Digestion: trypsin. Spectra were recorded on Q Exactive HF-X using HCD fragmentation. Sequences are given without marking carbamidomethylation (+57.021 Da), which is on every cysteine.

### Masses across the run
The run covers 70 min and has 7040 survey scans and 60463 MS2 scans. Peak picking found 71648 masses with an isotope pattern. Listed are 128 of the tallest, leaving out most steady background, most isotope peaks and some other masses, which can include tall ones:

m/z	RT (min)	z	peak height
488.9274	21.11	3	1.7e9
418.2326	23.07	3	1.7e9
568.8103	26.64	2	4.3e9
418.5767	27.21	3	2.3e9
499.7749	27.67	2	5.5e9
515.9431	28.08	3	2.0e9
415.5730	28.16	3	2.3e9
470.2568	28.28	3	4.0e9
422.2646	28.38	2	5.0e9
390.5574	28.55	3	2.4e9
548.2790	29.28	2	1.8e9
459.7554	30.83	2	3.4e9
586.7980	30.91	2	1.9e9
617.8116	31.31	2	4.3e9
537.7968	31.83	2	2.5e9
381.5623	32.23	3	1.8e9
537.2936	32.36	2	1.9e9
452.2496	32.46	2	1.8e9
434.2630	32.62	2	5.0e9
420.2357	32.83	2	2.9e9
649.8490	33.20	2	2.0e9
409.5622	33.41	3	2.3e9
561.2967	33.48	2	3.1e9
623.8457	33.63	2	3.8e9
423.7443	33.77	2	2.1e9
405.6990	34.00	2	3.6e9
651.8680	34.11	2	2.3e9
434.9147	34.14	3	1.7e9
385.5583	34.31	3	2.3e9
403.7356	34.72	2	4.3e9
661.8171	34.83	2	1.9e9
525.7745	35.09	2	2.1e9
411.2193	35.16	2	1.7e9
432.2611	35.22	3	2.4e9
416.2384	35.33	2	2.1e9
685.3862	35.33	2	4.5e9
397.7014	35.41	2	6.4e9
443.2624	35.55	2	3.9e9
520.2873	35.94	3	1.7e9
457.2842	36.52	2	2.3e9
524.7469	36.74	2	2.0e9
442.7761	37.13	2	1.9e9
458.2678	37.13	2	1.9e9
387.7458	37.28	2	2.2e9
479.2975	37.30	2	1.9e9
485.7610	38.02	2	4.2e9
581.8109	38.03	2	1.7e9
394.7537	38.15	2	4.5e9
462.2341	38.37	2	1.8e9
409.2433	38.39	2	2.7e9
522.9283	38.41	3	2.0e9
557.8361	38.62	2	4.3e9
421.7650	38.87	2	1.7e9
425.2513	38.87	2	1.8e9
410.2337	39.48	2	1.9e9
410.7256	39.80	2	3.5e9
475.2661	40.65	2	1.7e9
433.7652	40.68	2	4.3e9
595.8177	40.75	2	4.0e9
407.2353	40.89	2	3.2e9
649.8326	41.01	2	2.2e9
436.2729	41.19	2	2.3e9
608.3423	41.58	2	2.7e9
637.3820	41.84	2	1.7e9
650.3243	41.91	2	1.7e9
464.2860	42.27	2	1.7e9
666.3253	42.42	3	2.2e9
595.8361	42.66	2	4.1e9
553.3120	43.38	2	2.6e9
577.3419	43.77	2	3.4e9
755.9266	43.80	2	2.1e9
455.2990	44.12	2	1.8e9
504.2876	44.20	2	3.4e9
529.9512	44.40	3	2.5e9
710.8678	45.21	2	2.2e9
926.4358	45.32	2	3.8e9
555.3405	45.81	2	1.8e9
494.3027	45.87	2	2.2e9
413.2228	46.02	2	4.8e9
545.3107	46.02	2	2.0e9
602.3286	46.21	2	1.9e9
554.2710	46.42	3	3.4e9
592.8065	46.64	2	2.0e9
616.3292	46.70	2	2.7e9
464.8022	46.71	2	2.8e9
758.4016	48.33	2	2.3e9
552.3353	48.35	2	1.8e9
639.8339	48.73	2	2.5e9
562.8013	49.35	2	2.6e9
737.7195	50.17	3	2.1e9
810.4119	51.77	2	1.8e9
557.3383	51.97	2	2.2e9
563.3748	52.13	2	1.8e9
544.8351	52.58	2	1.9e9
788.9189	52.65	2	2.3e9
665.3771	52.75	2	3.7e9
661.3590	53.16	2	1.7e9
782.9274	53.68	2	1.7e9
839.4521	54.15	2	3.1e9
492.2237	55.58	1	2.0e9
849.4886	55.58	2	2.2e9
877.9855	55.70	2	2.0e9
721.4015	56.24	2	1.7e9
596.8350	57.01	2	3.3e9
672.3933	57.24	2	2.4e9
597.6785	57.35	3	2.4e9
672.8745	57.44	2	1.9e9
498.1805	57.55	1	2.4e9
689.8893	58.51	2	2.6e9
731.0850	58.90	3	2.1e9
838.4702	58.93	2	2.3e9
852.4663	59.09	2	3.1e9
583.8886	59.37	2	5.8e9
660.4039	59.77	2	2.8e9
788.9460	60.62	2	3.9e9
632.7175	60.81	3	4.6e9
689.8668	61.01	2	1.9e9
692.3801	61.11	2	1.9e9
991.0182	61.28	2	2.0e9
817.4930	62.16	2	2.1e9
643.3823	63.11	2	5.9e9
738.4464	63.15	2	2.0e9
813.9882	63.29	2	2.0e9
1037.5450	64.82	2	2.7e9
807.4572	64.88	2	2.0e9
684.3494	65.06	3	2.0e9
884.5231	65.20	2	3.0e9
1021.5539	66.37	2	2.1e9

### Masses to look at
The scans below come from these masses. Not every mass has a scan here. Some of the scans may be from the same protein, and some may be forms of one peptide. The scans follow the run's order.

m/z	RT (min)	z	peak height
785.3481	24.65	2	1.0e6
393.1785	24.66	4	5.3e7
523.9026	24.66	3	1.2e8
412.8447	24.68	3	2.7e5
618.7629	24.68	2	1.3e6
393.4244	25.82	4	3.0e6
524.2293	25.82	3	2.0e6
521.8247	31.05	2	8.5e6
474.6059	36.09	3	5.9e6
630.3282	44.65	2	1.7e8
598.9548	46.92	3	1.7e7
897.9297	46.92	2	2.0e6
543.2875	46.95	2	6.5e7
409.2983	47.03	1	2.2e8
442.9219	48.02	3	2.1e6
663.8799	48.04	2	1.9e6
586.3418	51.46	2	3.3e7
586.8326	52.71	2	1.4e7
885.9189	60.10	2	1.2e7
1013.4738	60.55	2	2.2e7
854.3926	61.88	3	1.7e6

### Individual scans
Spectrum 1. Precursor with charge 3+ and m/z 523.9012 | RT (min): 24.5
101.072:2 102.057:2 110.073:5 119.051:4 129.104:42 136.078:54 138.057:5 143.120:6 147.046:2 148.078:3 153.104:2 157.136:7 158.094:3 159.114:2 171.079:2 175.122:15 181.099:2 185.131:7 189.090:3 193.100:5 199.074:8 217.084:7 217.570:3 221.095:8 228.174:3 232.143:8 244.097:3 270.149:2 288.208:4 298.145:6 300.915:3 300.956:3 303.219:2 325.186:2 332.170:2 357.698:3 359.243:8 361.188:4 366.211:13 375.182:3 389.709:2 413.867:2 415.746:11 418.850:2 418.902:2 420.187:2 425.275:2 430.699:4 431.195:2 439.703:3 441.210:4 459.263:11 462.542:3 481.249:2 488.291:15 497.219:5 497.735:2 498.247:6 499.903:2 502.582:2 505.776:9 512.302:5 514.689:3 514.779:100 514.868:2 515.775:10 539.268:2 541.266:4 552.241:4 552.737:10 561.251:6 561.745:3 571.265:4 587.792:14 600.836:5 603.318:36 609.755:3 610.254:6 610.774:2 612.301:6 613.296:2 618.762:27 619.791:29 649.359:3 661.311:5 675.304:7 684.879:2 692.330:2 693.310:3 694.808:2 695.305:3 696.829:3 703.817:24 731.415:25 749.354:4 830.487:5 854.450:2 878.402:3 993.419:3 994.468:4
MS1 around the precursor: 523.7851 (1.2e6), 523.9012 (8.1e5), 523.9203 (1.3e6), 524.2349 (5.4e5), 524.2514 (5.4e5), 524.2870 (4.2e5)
Best hit: YGIDQDEHNHEGR, very strong
Source protein: Apurinic/apyrimidinic endonuclease (xth, A0A1D2LXK3)
Peak identities:
mz,ion
136.078,immonium Y
618.762,y10^2+
703.817,y12^2+
175.122,y1
552.737,y9-NH3^2+
221.095,b2
232.143,y2
675.304,y11^2+
561.251,y9^2+
610.254,y10-NH3^2+
498.247,y4
110.073,immonium H
497.219,y8^2+
193.100,a2
552.241,y9-H2O^2+
749.354,y6
430.699,y7-H2O^2+
361.188,y3
695.305,y12-NH3^2+
878.402,y7
375.182,y6^2+
439.703,y7^2+
609.755,y10-H2O^2+
158.094,y1-NH3
993.419,y8
694.808,y12-H2O^2+
102.057,immonium E
101.072,immonium Q
431.195,b4-H2O
181.099,y3^2+

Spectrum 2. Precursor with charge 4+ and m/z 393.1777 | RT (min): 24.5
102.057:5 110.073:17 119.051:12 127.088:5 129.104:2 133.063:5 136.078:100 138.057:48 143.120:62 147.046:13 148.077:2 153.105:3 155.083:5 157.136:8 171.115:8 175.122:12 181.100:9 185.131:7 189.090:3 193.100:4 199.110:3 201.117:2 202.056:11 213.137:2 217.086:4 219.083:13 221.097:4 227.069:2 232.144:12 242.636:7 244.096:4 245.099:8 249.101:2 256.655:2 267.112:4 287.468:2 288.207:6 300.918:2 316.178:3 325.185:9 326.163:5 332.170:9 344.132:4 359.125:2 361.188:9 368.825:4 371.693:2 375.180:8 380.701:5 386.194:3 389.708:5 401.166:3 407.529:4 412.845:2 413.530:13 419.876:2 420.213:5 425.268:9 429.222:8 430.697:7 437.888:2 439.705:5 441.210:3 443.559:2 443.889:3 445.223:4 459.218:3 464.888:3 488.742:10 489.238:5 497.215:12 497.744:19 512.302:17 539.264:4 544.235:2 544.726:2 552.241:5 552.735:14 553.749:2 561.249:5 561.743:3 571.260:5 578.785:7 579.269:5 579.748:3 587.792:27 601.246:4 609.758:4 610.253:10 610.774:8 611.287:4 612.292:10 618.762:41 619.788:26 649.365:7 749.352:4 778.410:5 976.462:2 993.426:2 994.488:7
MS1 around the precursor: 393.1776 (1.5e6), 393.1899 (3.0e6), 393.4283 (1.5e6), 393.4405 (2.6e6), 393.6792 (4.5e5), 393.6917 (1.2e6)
The same neutral mass as scan 1, in a different charge state and at about the same time. Recurring here: that scan's y3^2+, y6, y6^2+, y7^2+, y8, y8^2+, y9^2+ and y10^2+.
Best hit: YGIDQDEHNHEGR, very strong
Source protein: Apurinic/apyrimidinic endonuclease (xth, A0A1D2LXK3)
Peak identities:
mz,ion
136.078,immonium Y
618.762,y10^2+
110.073,immonium H
552.735,y9-NH3^2+
232.144,y2
497.215,y8^2+
175.122,y1
612.292,y5
610.253,y10-NH3^2+
361.188,y3
181.100,y3^2+
375.180,y6^2+
430.697,y7-H2O^2+
439.705,y7^2+
561.249,y9^2+
552.241,y9-H2O^2+
102.057,immonium E
609.758,y10-H2O^2+
749.352,y6
193.100,a2
221.097,b2
412.845,y10^3+
359.125,int. DQD
993.426,y8
Likely co-fragmented peptide: LAM[Oxidation]PM[Oxidation]SEEHSHLR, 4+, precursor 393.19. Ions: b2 185.131, y2 288.207, b3 332.170, y3 425.268, b4 429.222, y4 512.302, y5 649.365, y6 778.410, y8 994.488

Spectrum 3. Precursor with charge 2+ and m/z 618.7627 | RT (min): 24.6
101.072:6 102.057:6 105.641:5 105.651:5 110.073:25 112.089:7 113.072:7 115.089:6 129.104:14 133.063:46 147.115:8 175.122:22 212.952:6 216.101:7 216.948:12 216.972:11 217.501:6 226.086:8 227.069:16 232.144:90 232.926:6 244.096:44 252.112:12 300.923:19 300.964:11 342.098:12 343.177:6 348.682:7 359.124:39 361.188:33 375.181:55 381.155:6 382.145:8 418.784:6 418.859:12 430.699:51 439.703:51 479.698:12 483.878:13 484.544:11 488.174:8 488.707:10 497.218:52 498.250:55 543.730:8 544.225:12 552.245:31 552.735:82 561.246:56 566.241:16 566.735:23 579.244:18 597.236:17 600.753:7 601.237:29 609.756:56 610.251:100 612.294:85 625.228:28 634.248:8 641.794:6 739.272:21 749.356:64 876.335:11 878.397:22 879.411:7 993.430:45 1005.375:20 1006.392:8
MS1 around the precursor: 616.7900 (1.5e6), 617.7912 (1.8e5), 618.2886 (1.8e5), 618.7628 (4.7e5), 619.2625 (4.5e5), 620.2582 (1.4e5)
Relative to scan 2, this peptide measures about 333.17 Da lighter. The two peak together, so the shorter may have broken off the longer in the ion source. Shared peaks include that scan's y3, y5, y6, y6^2+, y7^2+, y8, y8^2+ and y9^2+.
Best hit: DQDEHNHEGR, very strong
Source protein: Apurinic/apyrimidinic endonuclease (xth, A0A1D2LXK3)
Peak identities:
mz,ion
610.251,precursor-NH3^2+
232.144,y2
612.294,y5
552.735,y9-NH3^2+
749.356,y6
561.246,y9^2+
609.756,precursor-H2O^2+
498.250,y4
375.181,y6^2+
497.218,y8^2+
439.703,y7^2+
430.699,y7-H2O^2+
993.430,y8
244.096,b2
359.124,b3
361.188,y3
552.245,y9-H2O^2+
625.228,b5
110.073,immonium H
175.122,y1
878.397,y7
739.272,b6
1005.375,b8
597.236,a5
227.069,b2-NH3
342.098,b3-NH3
252.112,int. HN
876.335,b7
488.707,y8-NH3^2+
226.086,b2-H2O
488.174,b4
216.101,a2
112.089,immonium R-NH3
102.057,immonium E
343.177,y3-H2O
101.072,immonium Q
381.155,int. EHN

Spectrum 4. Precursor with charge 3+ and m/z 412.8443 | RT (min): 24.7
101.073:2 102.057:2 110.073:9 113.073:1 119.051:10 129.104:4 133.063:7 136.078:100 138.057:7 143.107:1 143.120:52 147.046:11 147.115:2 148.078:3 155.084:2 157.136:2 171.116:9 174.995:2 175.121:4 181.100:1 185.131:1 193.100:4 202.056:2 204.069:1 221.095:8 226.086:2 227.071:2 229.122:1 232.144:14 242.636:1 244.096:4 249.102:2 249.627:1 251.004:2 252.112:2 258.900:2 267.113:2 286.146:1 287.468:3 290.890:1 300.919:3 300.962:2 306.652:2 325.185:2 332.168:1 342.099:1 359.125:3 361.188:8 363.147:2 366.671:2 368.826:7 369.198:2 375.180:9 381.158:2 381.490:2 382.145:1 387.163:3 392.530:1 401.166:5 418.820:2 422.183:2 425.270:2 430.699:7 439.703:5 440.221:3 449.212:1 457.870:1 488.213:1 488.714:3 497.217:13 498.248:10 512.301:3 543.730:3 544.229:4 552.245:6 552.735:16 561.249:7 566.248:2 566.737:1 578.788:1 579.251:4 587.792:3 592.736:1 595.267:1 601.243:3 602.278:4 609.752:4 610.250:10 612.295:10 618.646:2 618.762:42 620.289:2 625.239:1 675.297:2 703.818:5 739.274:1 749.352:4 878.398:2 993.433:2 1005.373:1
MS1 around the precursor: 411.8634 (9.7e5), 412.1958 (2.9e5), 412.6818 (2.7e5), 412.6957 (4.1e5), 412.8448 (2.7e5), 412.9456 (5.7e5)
The same neutral mass as scan 3, in a different charge state and at about the same time. Recurring here: that scan's y5, y6, y6^2+, y7, y7^2+, y8, y8^2+ and y9^2+.
Best hit: DQDEHNHEGR, very strong
Source protein: Apurinic/apyrimidinic endonuclease (xth, A0A1D2LXK3)
Peak identities:
mz,ion
618.762,precursor^2+
552.735,y9-NH3^2+
232.144,y2
497.217,y8^2+
498.248,y4
612.295,y5
110.073,immonium H
375.180,y6^2+
361.188,y3
561.249,y9^2+
430.699,y7-H2O^2+
552.245,y9-H2O^2+
439.703,y7^2+
749.352,y6
175.121,y1
244.096,b2
359.125,b3
993.433,y8
306.652,y5^2+
102.057,immonium E
226.086,b2-H2O
878.398,y7
227.071,b2-NH3
366.671,y6-NH3^2+
363.147,int. EHN-H2O
381.158,int. EHN
101.073,immonium Q
1005.373,b8
488.213,y8-H2O^2+
249.627,y4^2+
181.100,y3^2+
342.099,b3-NH3
739.274,b6
595.267,y5-NH3

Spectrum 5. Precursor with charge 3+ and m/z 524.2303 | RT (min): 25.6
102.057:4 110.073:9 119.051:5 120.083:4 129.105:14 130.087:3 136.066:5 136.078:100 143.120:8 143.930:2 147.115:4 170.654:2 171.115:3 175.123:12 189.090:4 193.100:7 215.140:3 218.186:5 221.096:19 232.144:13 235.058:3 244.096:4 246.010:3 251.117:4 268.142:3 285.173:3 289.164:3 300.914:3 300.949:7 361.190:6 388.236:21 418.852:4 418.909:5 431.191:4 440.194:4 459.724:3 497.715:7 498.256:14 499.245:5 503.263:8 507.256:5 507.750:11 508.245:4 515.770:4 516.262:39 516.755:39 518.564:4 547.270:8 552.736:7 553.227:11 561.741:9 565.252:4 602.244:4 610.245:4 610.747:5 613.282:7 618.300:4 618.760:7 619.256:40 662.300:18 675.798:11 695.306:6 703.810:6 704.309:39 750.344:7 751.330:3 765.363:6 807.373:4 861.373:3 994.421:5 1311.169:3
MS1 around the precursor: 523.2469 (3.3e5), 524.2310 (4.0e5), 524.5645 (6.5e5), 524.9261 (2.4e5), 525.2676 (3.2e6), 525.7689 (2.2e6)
Against scan 1, the neutral mass is about 0.99 Da heavier. Shared peaks include scan 1's b2, y1, y2 and y3. Shifted by that mass, divided by the ion's charge: that scan's y6 to 750.344, y7^2+ to 440.194, y8 to 994.421, y8^2+ to 497.715, y9^2+ to 561.741.
Best hit: YGIDQDEHN[Deamidated]HEGR, very strong
Source protein: Apurinic/apyrimidinic endonuclease (xth, A0A1D2LXK3)
Peak identities:
mz,ion
136.078,immonium Y
619.256,y10^2+
704.309,y12^2+
221.096,b2
232.144,y2
175.123,y1
553.227,y9-NH3^2+
675.798,y11^2+
561.741,y9^2+
110.073,immonium H
143.120,int. GI-CO
750.344,y6
497.715,y8^2+
613.282,y5
552.736,y9-H2O^2+
193.100,a2
695.306,y12-H2O^2+
361.190,y3
994.421,y8
610.747,y10-NH3^2+
244.096,int. DQ
440.194,y7^2+
431.191,y7-H2O^2+
610.245,y10-H2O^2+
102.057,immonium E
171.115,int. GI
861.373,y7-H2O

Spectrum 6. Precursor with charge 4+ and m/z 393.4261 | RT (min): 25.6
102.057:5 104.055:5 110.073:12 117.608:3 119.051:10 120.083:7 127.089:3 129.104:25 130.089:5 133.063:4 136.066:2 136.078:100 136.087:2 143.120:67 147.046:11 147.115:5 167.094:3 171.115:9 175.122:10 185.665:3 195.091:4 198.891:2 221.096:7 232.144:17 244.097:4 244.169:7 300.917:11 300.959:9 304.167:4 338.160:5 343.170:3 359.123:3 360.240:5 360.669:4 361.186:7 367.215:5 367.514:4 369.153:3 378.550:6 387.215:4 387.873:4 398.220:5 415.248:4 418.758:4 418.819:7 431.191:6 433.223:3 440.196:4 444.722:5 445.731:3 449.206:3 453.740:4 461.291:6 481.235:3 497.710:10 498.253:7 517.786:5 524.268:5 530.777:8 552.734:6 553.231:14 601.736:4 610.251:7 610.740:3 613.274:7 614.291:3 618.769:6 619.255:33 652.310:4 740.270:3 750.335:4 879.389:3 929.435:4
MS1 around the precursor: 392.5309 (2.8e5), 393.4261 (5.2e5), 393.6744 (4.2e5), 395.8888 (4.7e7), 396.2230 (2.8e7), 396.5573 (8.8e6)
Same neutral mass as scan 5, in a different charge state and at about the same time. Recurring here: scan 5's y1, y2, y3, y5, y6, y7^2+, y8^2+ and y10^2+.
Best hit: YGIDQDEHN[Deamidated]HEGR, very strong
Source protein: Apurinic/apyrimidinic endonuclease (xth, A0A1D2LXK3)
Peak identities:
mz,ion
136.078,immonium Y
619.255,y10^2+
232.144,y2
553.231,y9-NH3^2+
110.073,immonium H
497.710,y8^2+
175.122,y1
498.253,y4
610.251,y10-H2O^2+
221.096,b2
361.186,y3
613.274,y5
552.734,y9-H2O^2+
431.191,b4-H2O
102.057,immonium E
440.196,y7^2+
750.335,y6
449.206,b4
610.740,y10-NH3^2+
359.123,int. DQD
879.389,y7

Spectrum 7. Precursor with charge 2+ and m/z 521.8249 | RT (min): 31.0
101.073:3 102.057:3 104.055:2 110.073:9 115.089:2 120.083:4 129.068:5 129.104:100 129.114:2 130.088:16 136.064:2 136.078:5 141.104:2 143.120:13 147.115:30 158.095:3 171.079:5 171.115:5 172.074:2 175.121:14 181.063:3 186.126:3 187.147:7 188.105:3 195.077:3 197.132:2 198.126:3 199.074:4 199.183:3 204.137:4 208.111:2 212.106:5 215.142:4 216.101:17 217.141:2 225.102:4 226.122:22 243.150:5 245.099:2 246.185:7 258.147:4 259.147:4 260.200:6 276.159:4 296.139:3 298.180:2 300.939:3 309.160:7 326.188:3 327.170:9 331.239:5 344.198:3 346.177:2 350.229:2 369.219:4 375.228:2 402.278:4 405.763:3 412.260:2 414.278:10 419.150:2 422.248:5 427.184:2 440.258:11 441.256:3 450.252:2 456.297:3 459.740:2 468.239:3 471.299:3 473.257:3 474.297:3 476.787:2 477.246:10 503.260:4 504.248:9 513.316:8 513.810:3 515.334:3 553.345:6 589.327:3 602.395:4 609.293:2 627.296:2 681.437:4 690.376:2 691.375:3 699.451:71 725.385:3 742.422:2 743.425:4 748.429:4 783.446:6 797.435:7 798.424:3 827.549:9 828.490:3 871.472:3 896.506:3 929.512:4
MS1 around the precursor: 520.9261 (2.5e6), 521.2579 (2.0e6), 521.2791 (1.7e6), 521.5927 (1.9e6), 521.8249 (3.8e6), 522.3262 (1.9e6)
Best hit: TNKPSIAAIK, very strong
Source protein: Ribonuclease HII (rnhB, A0A1D2LY78)
Peak identities:
mz,ion
129.104,y1-H2O
699.451,y7
147.115,y1
216.101,b2
130.088,y1-NH3
440.258,b9-NH3^2+
414.278,y8^2+
827.549,y8
327.170,b3-NH3
513.316,precursor-NH3^2+
260.200,y2
783.446,b8
553.345,int. PSIAAI
331.239,y3
199.074,b2-NH3
681.437,y7-H2O
602.395,y6
402.278,y4
369.219,int. PSIA
471.299,y9^2+
344.198,b3
441.256,b4
326.188,b3-H2O
405.763,y8-NH3^2+
188.105,a2
350.229,y7^2+
298.180,int. PSI

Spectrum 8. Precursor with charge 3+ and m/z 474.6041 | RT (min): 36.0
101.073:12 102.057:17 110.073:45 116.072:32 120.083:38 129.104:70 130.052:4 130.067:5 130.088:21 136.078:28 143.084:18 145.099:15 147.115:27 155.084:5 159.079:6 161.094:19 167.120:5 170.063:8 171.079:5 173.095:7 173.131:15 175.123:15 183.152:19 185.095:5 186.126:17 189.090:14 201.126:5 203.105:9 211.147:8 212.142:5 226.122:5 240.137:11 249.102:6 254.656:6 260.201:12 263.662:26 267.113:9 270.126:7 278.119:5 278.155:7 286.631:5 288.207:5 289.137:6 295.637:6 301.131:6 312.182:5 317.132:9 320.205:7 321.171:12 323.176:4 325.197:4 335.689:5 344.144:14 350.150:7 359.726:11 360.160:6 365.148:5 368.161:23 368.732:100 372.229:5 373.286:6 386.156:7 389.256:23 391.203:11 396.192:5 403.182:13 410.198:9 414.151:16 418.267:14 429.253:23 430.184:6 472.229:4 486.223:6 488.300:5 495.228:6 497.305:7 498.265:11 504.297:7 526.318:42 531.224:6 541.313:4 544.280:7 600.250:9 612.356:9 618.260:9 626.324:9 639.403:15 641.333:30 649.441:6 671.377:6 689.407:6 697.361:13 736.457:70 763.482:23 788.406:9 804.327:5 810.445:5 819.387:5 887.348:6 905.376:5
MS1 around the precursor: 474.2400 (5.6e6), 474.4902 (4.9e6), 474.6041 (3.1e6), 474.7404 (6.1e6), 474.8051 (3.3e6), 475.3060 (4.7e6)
Best hit: KGVQQALAQWHR, strong
Source protein: Ribonuclease HII (rnhB, A0A1D2LY78)
Peak identities:
mz,ion
110.073,immonium H
186.126,b2
175.123,y1
697.361,y5
101.073,immonium Q
498.265,y3
626.324,y4
612.356,b6
312.182,y2
810.445,y6
541.313,b5

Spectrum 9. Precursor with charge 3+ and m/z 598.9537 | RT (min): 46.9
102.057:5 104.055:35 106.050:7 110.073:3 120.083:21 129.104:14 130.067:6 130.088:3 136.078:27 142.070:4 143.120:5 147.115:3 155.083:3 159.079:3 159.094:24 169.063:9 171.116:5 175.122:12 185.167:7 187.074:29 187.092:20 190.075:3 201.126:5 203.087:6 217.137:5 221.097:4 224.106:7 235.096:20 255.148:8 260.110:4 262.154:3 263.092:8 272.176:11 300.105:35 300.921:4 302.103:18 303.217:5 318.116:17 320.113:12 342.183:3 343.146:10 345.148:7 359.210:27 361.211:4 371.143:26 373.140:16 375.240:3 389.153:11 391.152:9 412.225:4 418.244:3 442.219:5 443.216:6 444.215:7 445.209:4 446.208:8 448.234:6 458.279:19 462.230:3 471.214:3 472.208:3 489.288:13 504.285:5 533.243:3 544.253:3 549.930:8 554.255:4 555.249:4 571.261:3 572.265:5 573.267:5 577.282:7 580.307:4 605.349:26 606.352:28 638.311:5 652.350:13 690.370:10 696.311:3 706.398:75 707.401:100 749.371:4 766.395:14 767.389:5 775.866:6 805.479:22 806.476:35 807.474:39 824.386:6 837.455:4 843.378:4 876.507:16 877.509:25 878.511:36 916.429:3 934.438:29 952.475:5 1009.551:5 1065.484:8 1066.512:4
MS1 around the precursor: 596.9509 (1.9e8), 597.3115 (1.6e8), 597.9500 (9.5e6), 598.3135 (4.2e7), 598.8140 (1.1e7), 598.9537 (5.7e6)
Best hit: FPGYQSYWNYADRK, strong
Source protein: Apurinic/apyrimidinic endonuclease (xth, A0A1D2LXK3)
Peak identities:
mz,ion
136.078,immonium Y
159.094,immonium W
120.083,immonium F
766.395,y6
129.104,y1-H2O
489.288,y4
652.350,y5
549.930,y13^3+
775.866,y12^2+
824.386,y13^2+
952.475,y7
217.137,a2
303.217,y2
749.371,y6-NH3
843.378,b7
147.115,y1
418.244,y3
130.088,y1-NH3
Likely co-fragmented peptide: MMEDLEWSR, 2+, precursor 598.77. Ions: y1 175.122, y2 262.154, b2 263.092, y3 448.234, y4 577.282, y5 690.370, y7 934.438, y8 1065.484

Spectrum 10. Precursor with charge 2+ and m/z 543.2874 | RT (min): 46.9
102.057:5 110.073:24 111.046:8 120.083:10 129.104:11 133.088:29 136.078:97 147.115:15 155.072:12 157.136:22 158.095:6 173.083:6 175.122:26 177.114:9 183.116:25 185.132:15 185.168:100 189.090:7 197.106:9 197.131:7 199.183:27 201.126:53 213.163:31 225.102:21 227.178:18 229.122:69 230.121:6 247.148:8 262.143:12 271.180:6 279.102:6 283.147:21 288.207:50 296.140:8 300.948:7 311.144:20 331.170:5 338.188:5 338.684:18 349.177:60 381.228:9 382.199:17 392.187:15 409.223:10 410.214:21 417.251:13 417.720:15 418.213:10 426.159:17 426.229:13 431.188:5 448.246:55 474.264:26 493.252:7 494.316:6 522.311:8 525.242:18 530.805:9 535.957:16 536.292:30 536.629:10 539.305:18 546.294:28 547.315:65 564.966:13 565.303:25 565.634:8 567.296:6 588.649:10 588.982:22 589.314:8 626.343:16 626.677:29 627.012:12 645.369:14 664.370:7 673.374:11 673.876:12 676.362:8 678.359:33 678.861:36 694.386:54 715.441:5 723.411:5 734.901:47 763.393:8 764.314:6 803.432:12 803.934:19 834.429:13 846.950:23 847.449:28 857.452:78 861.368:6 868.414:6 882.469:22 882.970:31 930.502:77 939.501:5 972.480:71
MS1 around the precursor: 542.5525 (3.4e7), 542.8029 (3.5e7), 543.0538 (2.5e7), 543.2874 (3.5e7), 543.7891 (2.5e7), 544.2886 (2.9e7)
Best hit: IDYFVVSDK, very strong
Source protein: Apurinic/apyrimidinic endonuclease (xth, A0A1D2LXK3)
Peak identities:
mz,ion
136.078,immonium Y
857.452,y7
972.480,y8
229.122,b2
547.315,y5
349.177,y3
448.246,y4
694.386,y6
201.126,a2
410.214,int. YFV
525.242,int. DYFV
392.187,b3
147.115,y1
262.143,y2
129.104,y1-H2O
120.083,immonium F
331.170,y3-H2O

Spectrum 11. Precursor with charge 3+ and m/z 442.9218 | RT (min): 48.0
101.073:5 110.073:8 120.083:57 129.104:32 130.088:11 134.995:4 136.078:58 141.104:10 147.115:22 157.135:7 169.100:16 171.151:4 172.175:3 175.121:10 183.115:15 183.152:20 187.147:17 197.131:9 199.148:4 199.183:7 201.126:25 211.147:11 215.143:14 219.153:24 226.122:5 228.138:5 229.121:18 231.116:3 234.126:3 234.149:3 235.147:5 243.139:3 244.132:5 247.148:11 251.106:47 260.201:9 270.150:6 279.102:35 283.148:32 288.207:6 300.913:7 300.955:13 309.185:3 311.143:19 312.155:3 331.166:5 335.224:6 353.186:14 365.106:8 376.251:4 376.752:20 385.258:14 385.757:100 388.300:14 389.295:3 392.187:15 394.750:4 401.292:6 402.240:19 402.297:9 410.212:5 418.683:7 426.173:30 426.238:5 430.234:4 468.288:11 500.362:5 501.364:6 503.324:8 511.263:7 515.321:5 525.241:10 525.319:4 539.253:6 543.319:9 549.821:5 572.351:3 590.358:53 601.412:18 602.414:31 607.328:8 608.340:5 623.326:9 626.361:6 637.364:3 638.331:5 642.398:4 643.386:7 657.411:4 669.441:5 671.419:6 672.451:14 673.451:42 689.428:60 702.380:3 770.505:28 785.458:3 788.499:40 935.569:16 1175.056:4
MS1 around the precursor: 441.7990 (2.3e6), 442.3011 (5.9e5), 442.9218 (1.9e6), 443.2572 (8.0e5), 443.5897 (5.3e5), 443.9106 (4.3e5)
Compared with scan 10, the neutral mass is about 241.18 Da heavier. Recurring here: scan 10's b2, b3 and y1. Shifted by that mass: that scan's y2 to 503.324 (y4 here), y3 to 590.358 (y5 here), y4 to 689.428 (y6 here), y5 to 788.499 (y7 here), y6 to 935.569 (y8 here).
Best hit: IDYFVVSDKLK, very strong
Source protein: Apurinic/apyrimidinic endonuclease (xth, A0A1D2LXK3)
Peak identities:
mz,ion
689.428,y6
136.078,immonium Y
120.083,immonium F
590.358,y5
788.499,y7
129.104,y1-H2O
426.173,int. DYF
201.126,a2
147.115,y1
229.121,b2
935.569,y8
392.187,b3
388.300,y3
468.288,y8^2+
130.088,y1-NH3
525.241,int. DYFV
260.201,y2
607.328,y10^2+
503.324,y4
511.263,a4
671.419,y6-H2O
539.253,b4
410.212,int. YFV
331.166,int. SDK
549.821,y9^2+
638.331,b5
430.234,int. VSDK
394.750,y7^2+
572.351,y5-H2O
Likely co-fragmented peptide: LPATVLLR, 2+, precursor 441.80. Ions: y1 175.121, b2 211.147, y2 288.207, y3 401.292, y4 500.362, y5 601.412, y6 672.451

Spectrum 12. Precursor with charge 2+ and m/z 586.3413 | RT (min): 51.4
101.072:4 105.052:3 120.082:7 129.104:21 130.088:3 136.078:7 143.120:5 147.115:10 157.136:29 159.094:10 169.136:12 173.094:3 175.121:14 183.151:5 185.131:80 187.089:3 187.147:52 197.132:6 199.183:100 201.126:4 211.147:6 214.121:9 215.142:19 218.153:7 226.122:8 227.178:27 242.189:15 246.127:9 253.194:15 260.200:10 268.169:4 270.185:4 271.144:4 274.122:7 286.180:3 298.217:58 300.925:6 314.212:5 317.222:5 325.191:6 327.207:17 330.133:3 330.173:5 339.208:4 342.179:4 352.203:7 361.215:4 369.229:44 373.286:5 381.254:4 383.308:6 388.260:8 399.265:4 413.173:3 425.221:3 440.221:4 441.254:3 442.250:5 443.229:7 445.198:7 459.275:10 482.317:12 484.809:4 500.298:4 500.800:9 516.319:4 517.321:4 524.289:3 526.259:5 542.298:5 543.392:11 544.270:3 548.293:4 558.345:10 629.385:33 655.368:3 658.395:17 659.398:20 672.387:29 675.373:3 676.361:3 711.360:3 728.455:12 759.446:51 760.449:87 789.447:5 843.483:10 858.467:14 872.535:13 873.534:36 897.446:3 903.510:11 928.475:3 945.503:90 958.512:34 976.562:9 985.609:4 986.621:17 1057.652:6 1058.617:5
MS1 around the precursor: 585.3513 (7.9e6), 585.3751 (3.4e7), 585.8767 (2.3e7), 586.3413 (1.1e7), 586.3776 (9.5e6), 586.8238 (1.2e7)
Best hit: LISWNVNGIR, strong
Source protein: Apurinic/apyrimidinic endonuclease (xth, A0A1D2LXK3)
Peak identities:
mz,ion
199.183,a2
945.503,y8
672.387,y6
227.178,b2
858.467,y7
175.121,y1
159.094,immonium W
558.345,y5
459.275,y4
314.212,b3
442.250,y4-NH3
271.144,int. VNG
500.298,b4
928.475,y8-NH3
655.368,y6-NH3
Likely co-fragmented peptide: LALITAAQAVAK, 2+, precursor 585.38. Ions: y1 147.115, b2 185.131, y2 218.153, b3 298.217, y3 317.222, y4 388.260, y5 516.319, y7 658.395, y8 759.446, y9 872.535

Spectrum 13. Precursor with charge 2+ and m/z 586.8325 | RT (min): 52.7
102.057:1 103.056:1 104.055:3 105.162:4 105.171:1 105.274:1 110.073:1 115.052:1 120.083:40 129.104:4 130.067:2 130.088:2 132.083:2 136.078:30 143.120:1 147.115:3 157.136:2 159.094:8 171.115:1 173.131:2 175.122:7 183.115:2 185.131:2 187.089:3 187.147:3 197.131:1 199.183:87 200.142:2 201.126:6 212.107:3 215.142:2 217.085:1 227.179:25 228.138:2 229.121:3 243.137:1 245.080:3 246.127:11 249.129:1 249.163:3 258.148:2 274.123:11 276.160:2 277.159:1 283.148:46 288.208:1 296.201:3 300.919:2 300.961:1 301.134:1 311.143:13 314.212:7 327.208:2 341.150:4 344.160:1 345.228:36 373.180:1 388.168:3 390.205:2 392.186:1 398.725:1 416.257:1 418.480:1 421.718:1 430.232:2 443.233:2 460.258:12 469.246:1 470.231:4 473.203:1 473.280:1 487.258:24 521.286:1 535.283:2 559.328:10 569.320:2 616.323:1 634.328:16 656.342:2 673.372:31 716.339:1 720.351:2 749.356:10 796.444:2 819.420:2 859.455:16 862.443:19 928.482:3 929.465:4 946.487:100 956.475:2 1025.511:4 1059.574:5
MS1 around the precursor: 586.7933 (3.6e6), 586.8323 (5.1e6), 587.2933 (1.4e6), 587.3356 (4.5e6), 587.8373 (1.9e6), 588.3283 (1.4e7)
Against scan 12, the neutral mass is about 0.98 Da heavier. Recurring here: that scan's b2, b3 and y1. Moved by the same mass: that scan's y4 to 460.258, y5 to 559.328, y6 to 673.372, y7 to 859.455, y8 to 946.487.
Best hit: LISWNVN[Deamidated]GIR, very strong
Source protein: Apurinic/apyrimidinic endonuclease (xth, A0A1D2LXK3)
Peak identities:
mz,ion
946.487,y8
199.183,a2
345.228,y3
673.372,y6
227.179,b2
859.455,y7
460.258,y4
246.127,int. SW-CO
274.123,int. SW
559.328,y5
159.094,immonium W
175.122,y1
314.212,b3
201.126,int. IS
1059.574,y9
929.465,y8-NH3
296.201,b3-H2O
388.168,int. SWN
928.482,y8-H2O
656.342,y6-NH3
173.131,int. IS-CO
430.232,y7^2+
183.115,int. IS-H2O
443.233,y4-NH3
421.718,y7-NH3^2+
521.286,y9-H2O^2+
288.208,y2
301.134,int. WN
143.120,int. GI-CO
171.115,int. GI

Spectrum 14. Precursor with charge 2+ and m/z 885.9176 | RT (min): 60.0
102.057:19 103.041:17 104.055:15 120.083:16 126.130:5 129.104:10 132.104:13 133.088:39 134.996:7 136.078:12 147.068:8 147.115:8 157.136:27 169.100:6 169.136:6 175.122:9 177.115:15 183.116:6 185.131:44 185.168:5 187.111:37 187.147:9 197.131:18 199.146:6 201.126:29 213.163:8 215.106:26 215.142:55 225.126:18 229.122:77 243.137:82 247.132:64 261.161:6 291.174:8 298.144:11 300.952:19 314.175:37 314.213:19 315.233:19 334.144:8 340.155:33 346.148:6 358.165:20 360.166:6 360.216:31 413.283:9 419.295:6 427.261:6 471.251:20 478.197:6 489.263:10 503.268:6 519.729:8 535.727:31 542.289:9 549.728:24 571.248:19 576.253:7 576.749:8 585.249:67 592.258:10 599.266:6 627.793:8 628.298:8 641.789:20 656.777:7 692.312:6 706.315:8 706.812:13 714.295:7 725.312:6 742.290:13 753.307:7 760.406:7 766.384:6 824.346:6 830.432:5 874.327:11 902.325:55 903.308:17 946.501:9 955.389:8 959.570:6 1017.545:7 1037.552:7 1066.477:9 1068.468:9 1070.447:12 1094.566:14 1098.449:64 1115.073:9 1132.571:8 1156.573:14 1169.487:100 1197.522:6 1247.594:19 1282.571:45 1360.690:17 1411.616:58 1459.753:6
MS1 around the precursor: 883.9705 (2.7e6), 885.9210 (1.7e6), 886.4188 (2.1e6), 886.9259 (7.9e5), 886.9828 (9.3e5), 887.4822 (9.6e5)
Best hit: DVMGSDHCPVALEIDL, very strong
Source protein: Apurinic/apyrimidinic endonuclease (xth, A0A1D2LXK3)
Peak identities:
mz,ion
1169.487,b11
243.137,int. LE
229.122,y2-H2O
585.249,b11^2+
247.132,y2
1098.449,b10
1411.616,b13
215.142,int. LE-CO
902.325,b8
1282.571,b12
185.131,int. AL
314.175,int. ALE
187.111,a2
340.155,int. EID-H2O
360.216,y3
157.136,int. AL-CO
215.106,b2
549.728,b10^2+
471.251,y4-H2O
358.165,int. EID
641.789,b12^2+
102.057,immonium E
197.131,int. PV
225.126,int. LE-H2O
104.055,immonium M
706.812,b13^2+ 13C
742.290,b7
132.104,y1
1070.447,a10
874.327,a8
489.263,y4
706.315,b13^2+
714.295,a7
346.148,b3
427.261,int. ALEI
169.136,int. PV-CO

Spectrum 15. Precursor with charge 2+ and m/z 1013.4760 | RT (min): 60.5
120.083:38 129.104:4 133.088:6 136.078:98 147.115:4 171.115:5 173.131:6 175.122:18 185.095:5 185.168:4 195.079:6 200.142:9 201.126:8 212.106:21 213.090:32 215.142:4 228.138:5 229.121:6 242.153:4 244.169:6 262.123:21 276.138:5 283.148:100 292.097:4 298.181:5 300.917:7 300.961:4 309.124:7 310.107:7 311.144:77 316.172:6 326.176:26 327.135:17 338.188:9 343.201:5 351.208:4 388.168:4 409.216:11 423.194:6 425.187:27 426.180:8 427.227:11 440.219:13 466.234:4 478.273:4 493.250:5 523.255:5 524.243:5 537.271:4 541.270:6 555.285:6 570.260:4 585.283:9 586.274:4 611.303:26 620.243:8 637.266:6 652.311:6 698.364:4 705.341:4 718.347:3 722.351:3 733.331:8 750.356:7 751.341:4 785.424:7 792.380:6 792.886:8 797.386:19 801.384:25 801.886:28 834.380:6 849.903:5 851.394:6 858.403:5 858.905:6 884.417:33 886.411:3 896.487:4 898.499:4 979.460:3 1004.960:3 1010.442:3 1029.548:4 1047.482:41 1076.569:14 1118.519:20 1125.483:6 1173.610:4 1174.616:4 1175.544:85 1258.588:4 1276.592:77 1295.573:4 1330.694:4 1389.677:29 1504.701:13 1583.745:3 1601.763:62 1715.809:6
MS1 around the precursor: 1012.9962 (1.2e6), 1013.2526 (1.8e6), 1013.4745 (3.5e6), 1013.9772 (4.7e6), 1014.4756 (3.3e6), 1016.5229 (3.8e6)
Best hit: YFNPDLTGAYSWWSYR, very strong
Source protein: Apurinic/apyrimidinic endonuclease (xth, A0A1D2LXK3)
Peak identities:
mz,ion
283.148,a2
136.078,immonium Y
1175.544,y9
1276.592,y10
311.144,b2
1601.763,y13
1047.482,y7
120.083,immonium F
884.417,y6
213.090,int. PD
1389.677,y11
801.886,y13^2+ 13C
425.187,b3
326.176,int. PDL
611.303,y4
801.384,y13^2+
262.123,int. FN
212.106,int. NP
1118.519,y8
797.386,y5
175.122,y1
327.135,int. NPD
440.219,int. NPDL
1504.701,y12
427.227,int. PDLT
338.188,y2
201.126,int. DL-CO
792.886,y13-H2O^2+ 13C
733.331,b6-NH3
620.243,b5-NH3
750.356,b6
792.380,y13-H2O^2+
555.285,int. PDLTGA
858.905,y14^2+ 13C
1715.809,y14
229.121,int. DL
834.380,b7-NH3
637.266,b5
185.095,int. PD-CO
858.403,y14^2+
343.201,int. LTGA
215.142,int. LT
1258.588,y10-H2O
1583.745,y13-H2O
1004.960,precursor-NH3^2+
979.460,b9

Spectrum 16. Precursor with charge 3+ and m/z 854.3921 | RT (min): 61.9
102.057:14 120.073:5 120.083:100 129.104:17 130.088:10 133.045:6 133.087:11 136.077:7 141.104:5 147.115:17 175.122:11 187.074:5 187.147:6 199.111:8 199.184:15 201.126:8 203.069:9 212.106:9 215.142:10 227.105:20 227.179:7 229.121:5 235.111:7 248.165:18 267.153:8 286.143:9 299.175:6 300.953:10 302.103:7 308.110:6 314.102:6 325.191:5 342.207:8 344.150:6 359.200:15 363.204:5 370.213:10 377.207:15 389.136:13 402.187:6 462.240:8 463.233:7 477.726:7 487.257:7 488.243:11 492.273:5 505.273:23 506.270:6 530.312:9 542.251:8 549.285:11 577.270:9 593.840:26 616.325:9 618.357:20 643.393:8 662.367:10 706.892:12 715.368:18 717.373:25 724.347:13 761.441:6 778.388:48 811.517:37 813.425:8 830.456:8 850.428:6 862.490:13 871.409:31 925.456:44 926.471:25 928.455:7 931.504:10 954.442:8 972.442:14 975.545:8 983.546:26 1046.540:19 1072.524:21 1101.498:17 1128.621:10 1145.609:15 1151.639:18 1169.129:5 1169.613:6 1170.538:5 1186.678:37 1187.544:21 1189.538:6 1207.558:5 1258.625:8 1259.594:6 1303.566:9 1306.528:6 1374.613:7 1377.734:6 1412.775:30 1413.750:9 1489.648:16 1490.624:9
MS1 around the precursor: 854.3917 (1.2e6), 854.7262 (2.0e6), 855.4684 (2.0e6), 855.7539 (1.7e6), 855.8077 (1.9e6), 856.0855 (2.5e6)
Best hit: KGFEDFFTESDADFFCLQETK, very strong
Source protein: Apurinic/apyrimidinic endonuclease (xth, A0A1D2LXK3)
Peak identities:
mz,ion
120.083,immonium F
778.388,y6
925.456,y7
871.409,b7
505.273,y4
1187.544,y9
1072.524,y8
618.357,y5
248.165,y2
147.115,y1
129.104,y1-H2O
1101.498,b9
1489.648,b13
359.200,y3-H2O
377.207,y3
972.442,b8
102.057,immonium E
724.347,b6
389.136,int. SDAD
488.243,y4-NH3
130.088,y1-NH3
577.270,b5
1303.566,b11
542.251,b9-H2O^2+
462.240,b4
954.442,b8-H2O
463.233,y7^2+
1374.613,b12
302.103,int. DAD
477.726,b8-H2O^2+
487.257,y4-H2O
133.045,immonium C(cam)
402.187,int. CLQ
1170.538,b10-H2O
Likely co-fragmented peptide: FLHTLSNLGPAPEPNLTVLWSTR, 3+, precursor 855.14. Ions: y1 175.122, y3 363.204, y4 549.285, y5 662.367, y6 761.441, y7 862.490, b9 983.546, b11 1151.639, y10 1186.678, b13 1377.734, y12 1412.775

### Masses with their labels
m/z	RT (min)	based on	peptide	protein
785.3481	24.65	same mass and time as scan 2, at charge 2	YGIDQDEHNHEGR	xth
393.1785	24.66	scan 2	YGIDQDEHNHEGR	xth
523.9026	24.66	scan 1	YGIDQDEHNHEGR	xth
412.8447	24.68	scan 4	DQDEHNHEGR	xth
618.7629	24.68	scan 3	DQDEHNHEGR	xth
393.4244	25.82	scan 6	YGIDQDEHN[Deamidated]HEGR	xth
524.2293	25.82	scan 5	YGIDQDEHN[Deamidated]HEGR	xth
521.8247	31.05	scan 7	TNKPSIAAIK	rnhB
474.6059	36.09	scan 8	KGVQQALAQWHR	rnhB
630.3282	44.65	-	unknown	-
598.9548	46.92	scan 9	FPGYQSYWNYADRK	xth
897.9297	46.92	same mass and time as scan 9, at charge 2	FPGYQSYWNYADRK	xth
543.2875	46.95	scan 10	IDYFVVSDK	xth
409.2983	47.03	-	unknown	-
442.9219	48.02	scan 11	IDYFVVSDKLK	xth
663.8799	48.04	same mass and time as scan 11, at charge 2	IDYFVVSDKLK	xth
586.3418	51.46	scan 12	LISWNVNGIR	xth
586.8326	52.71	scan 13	LISWNVN[Deamidated]GIR	xth
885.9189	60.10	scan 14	DVMGSDHCPVALEIDL	xth
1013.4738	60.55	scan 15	YFNPDLTGAYSWWSYR	xth
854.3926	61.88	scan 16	KGFEDFFTESDADFFCLQETK	xth

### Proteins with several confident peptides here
- Scans 1, 2, 3, 4, 5, 6, 9, 10, 11, 12, 13, 14, 15 and 16: 9 peptides of Apurinic/apyrimidinic endonuclease (xth, A0A1D2LXK3). These scans cover residues 3-12, 17-37, 47-60, 78-90, 188-203, 215-225 and 236-251 of its 251 residues.
- Scans 7 and 8: 2 peptides of Ribonuclease HII (rnhB, A0A1D2LY78). These scans cover residues 2-11 and 34-45 of its 257 residues.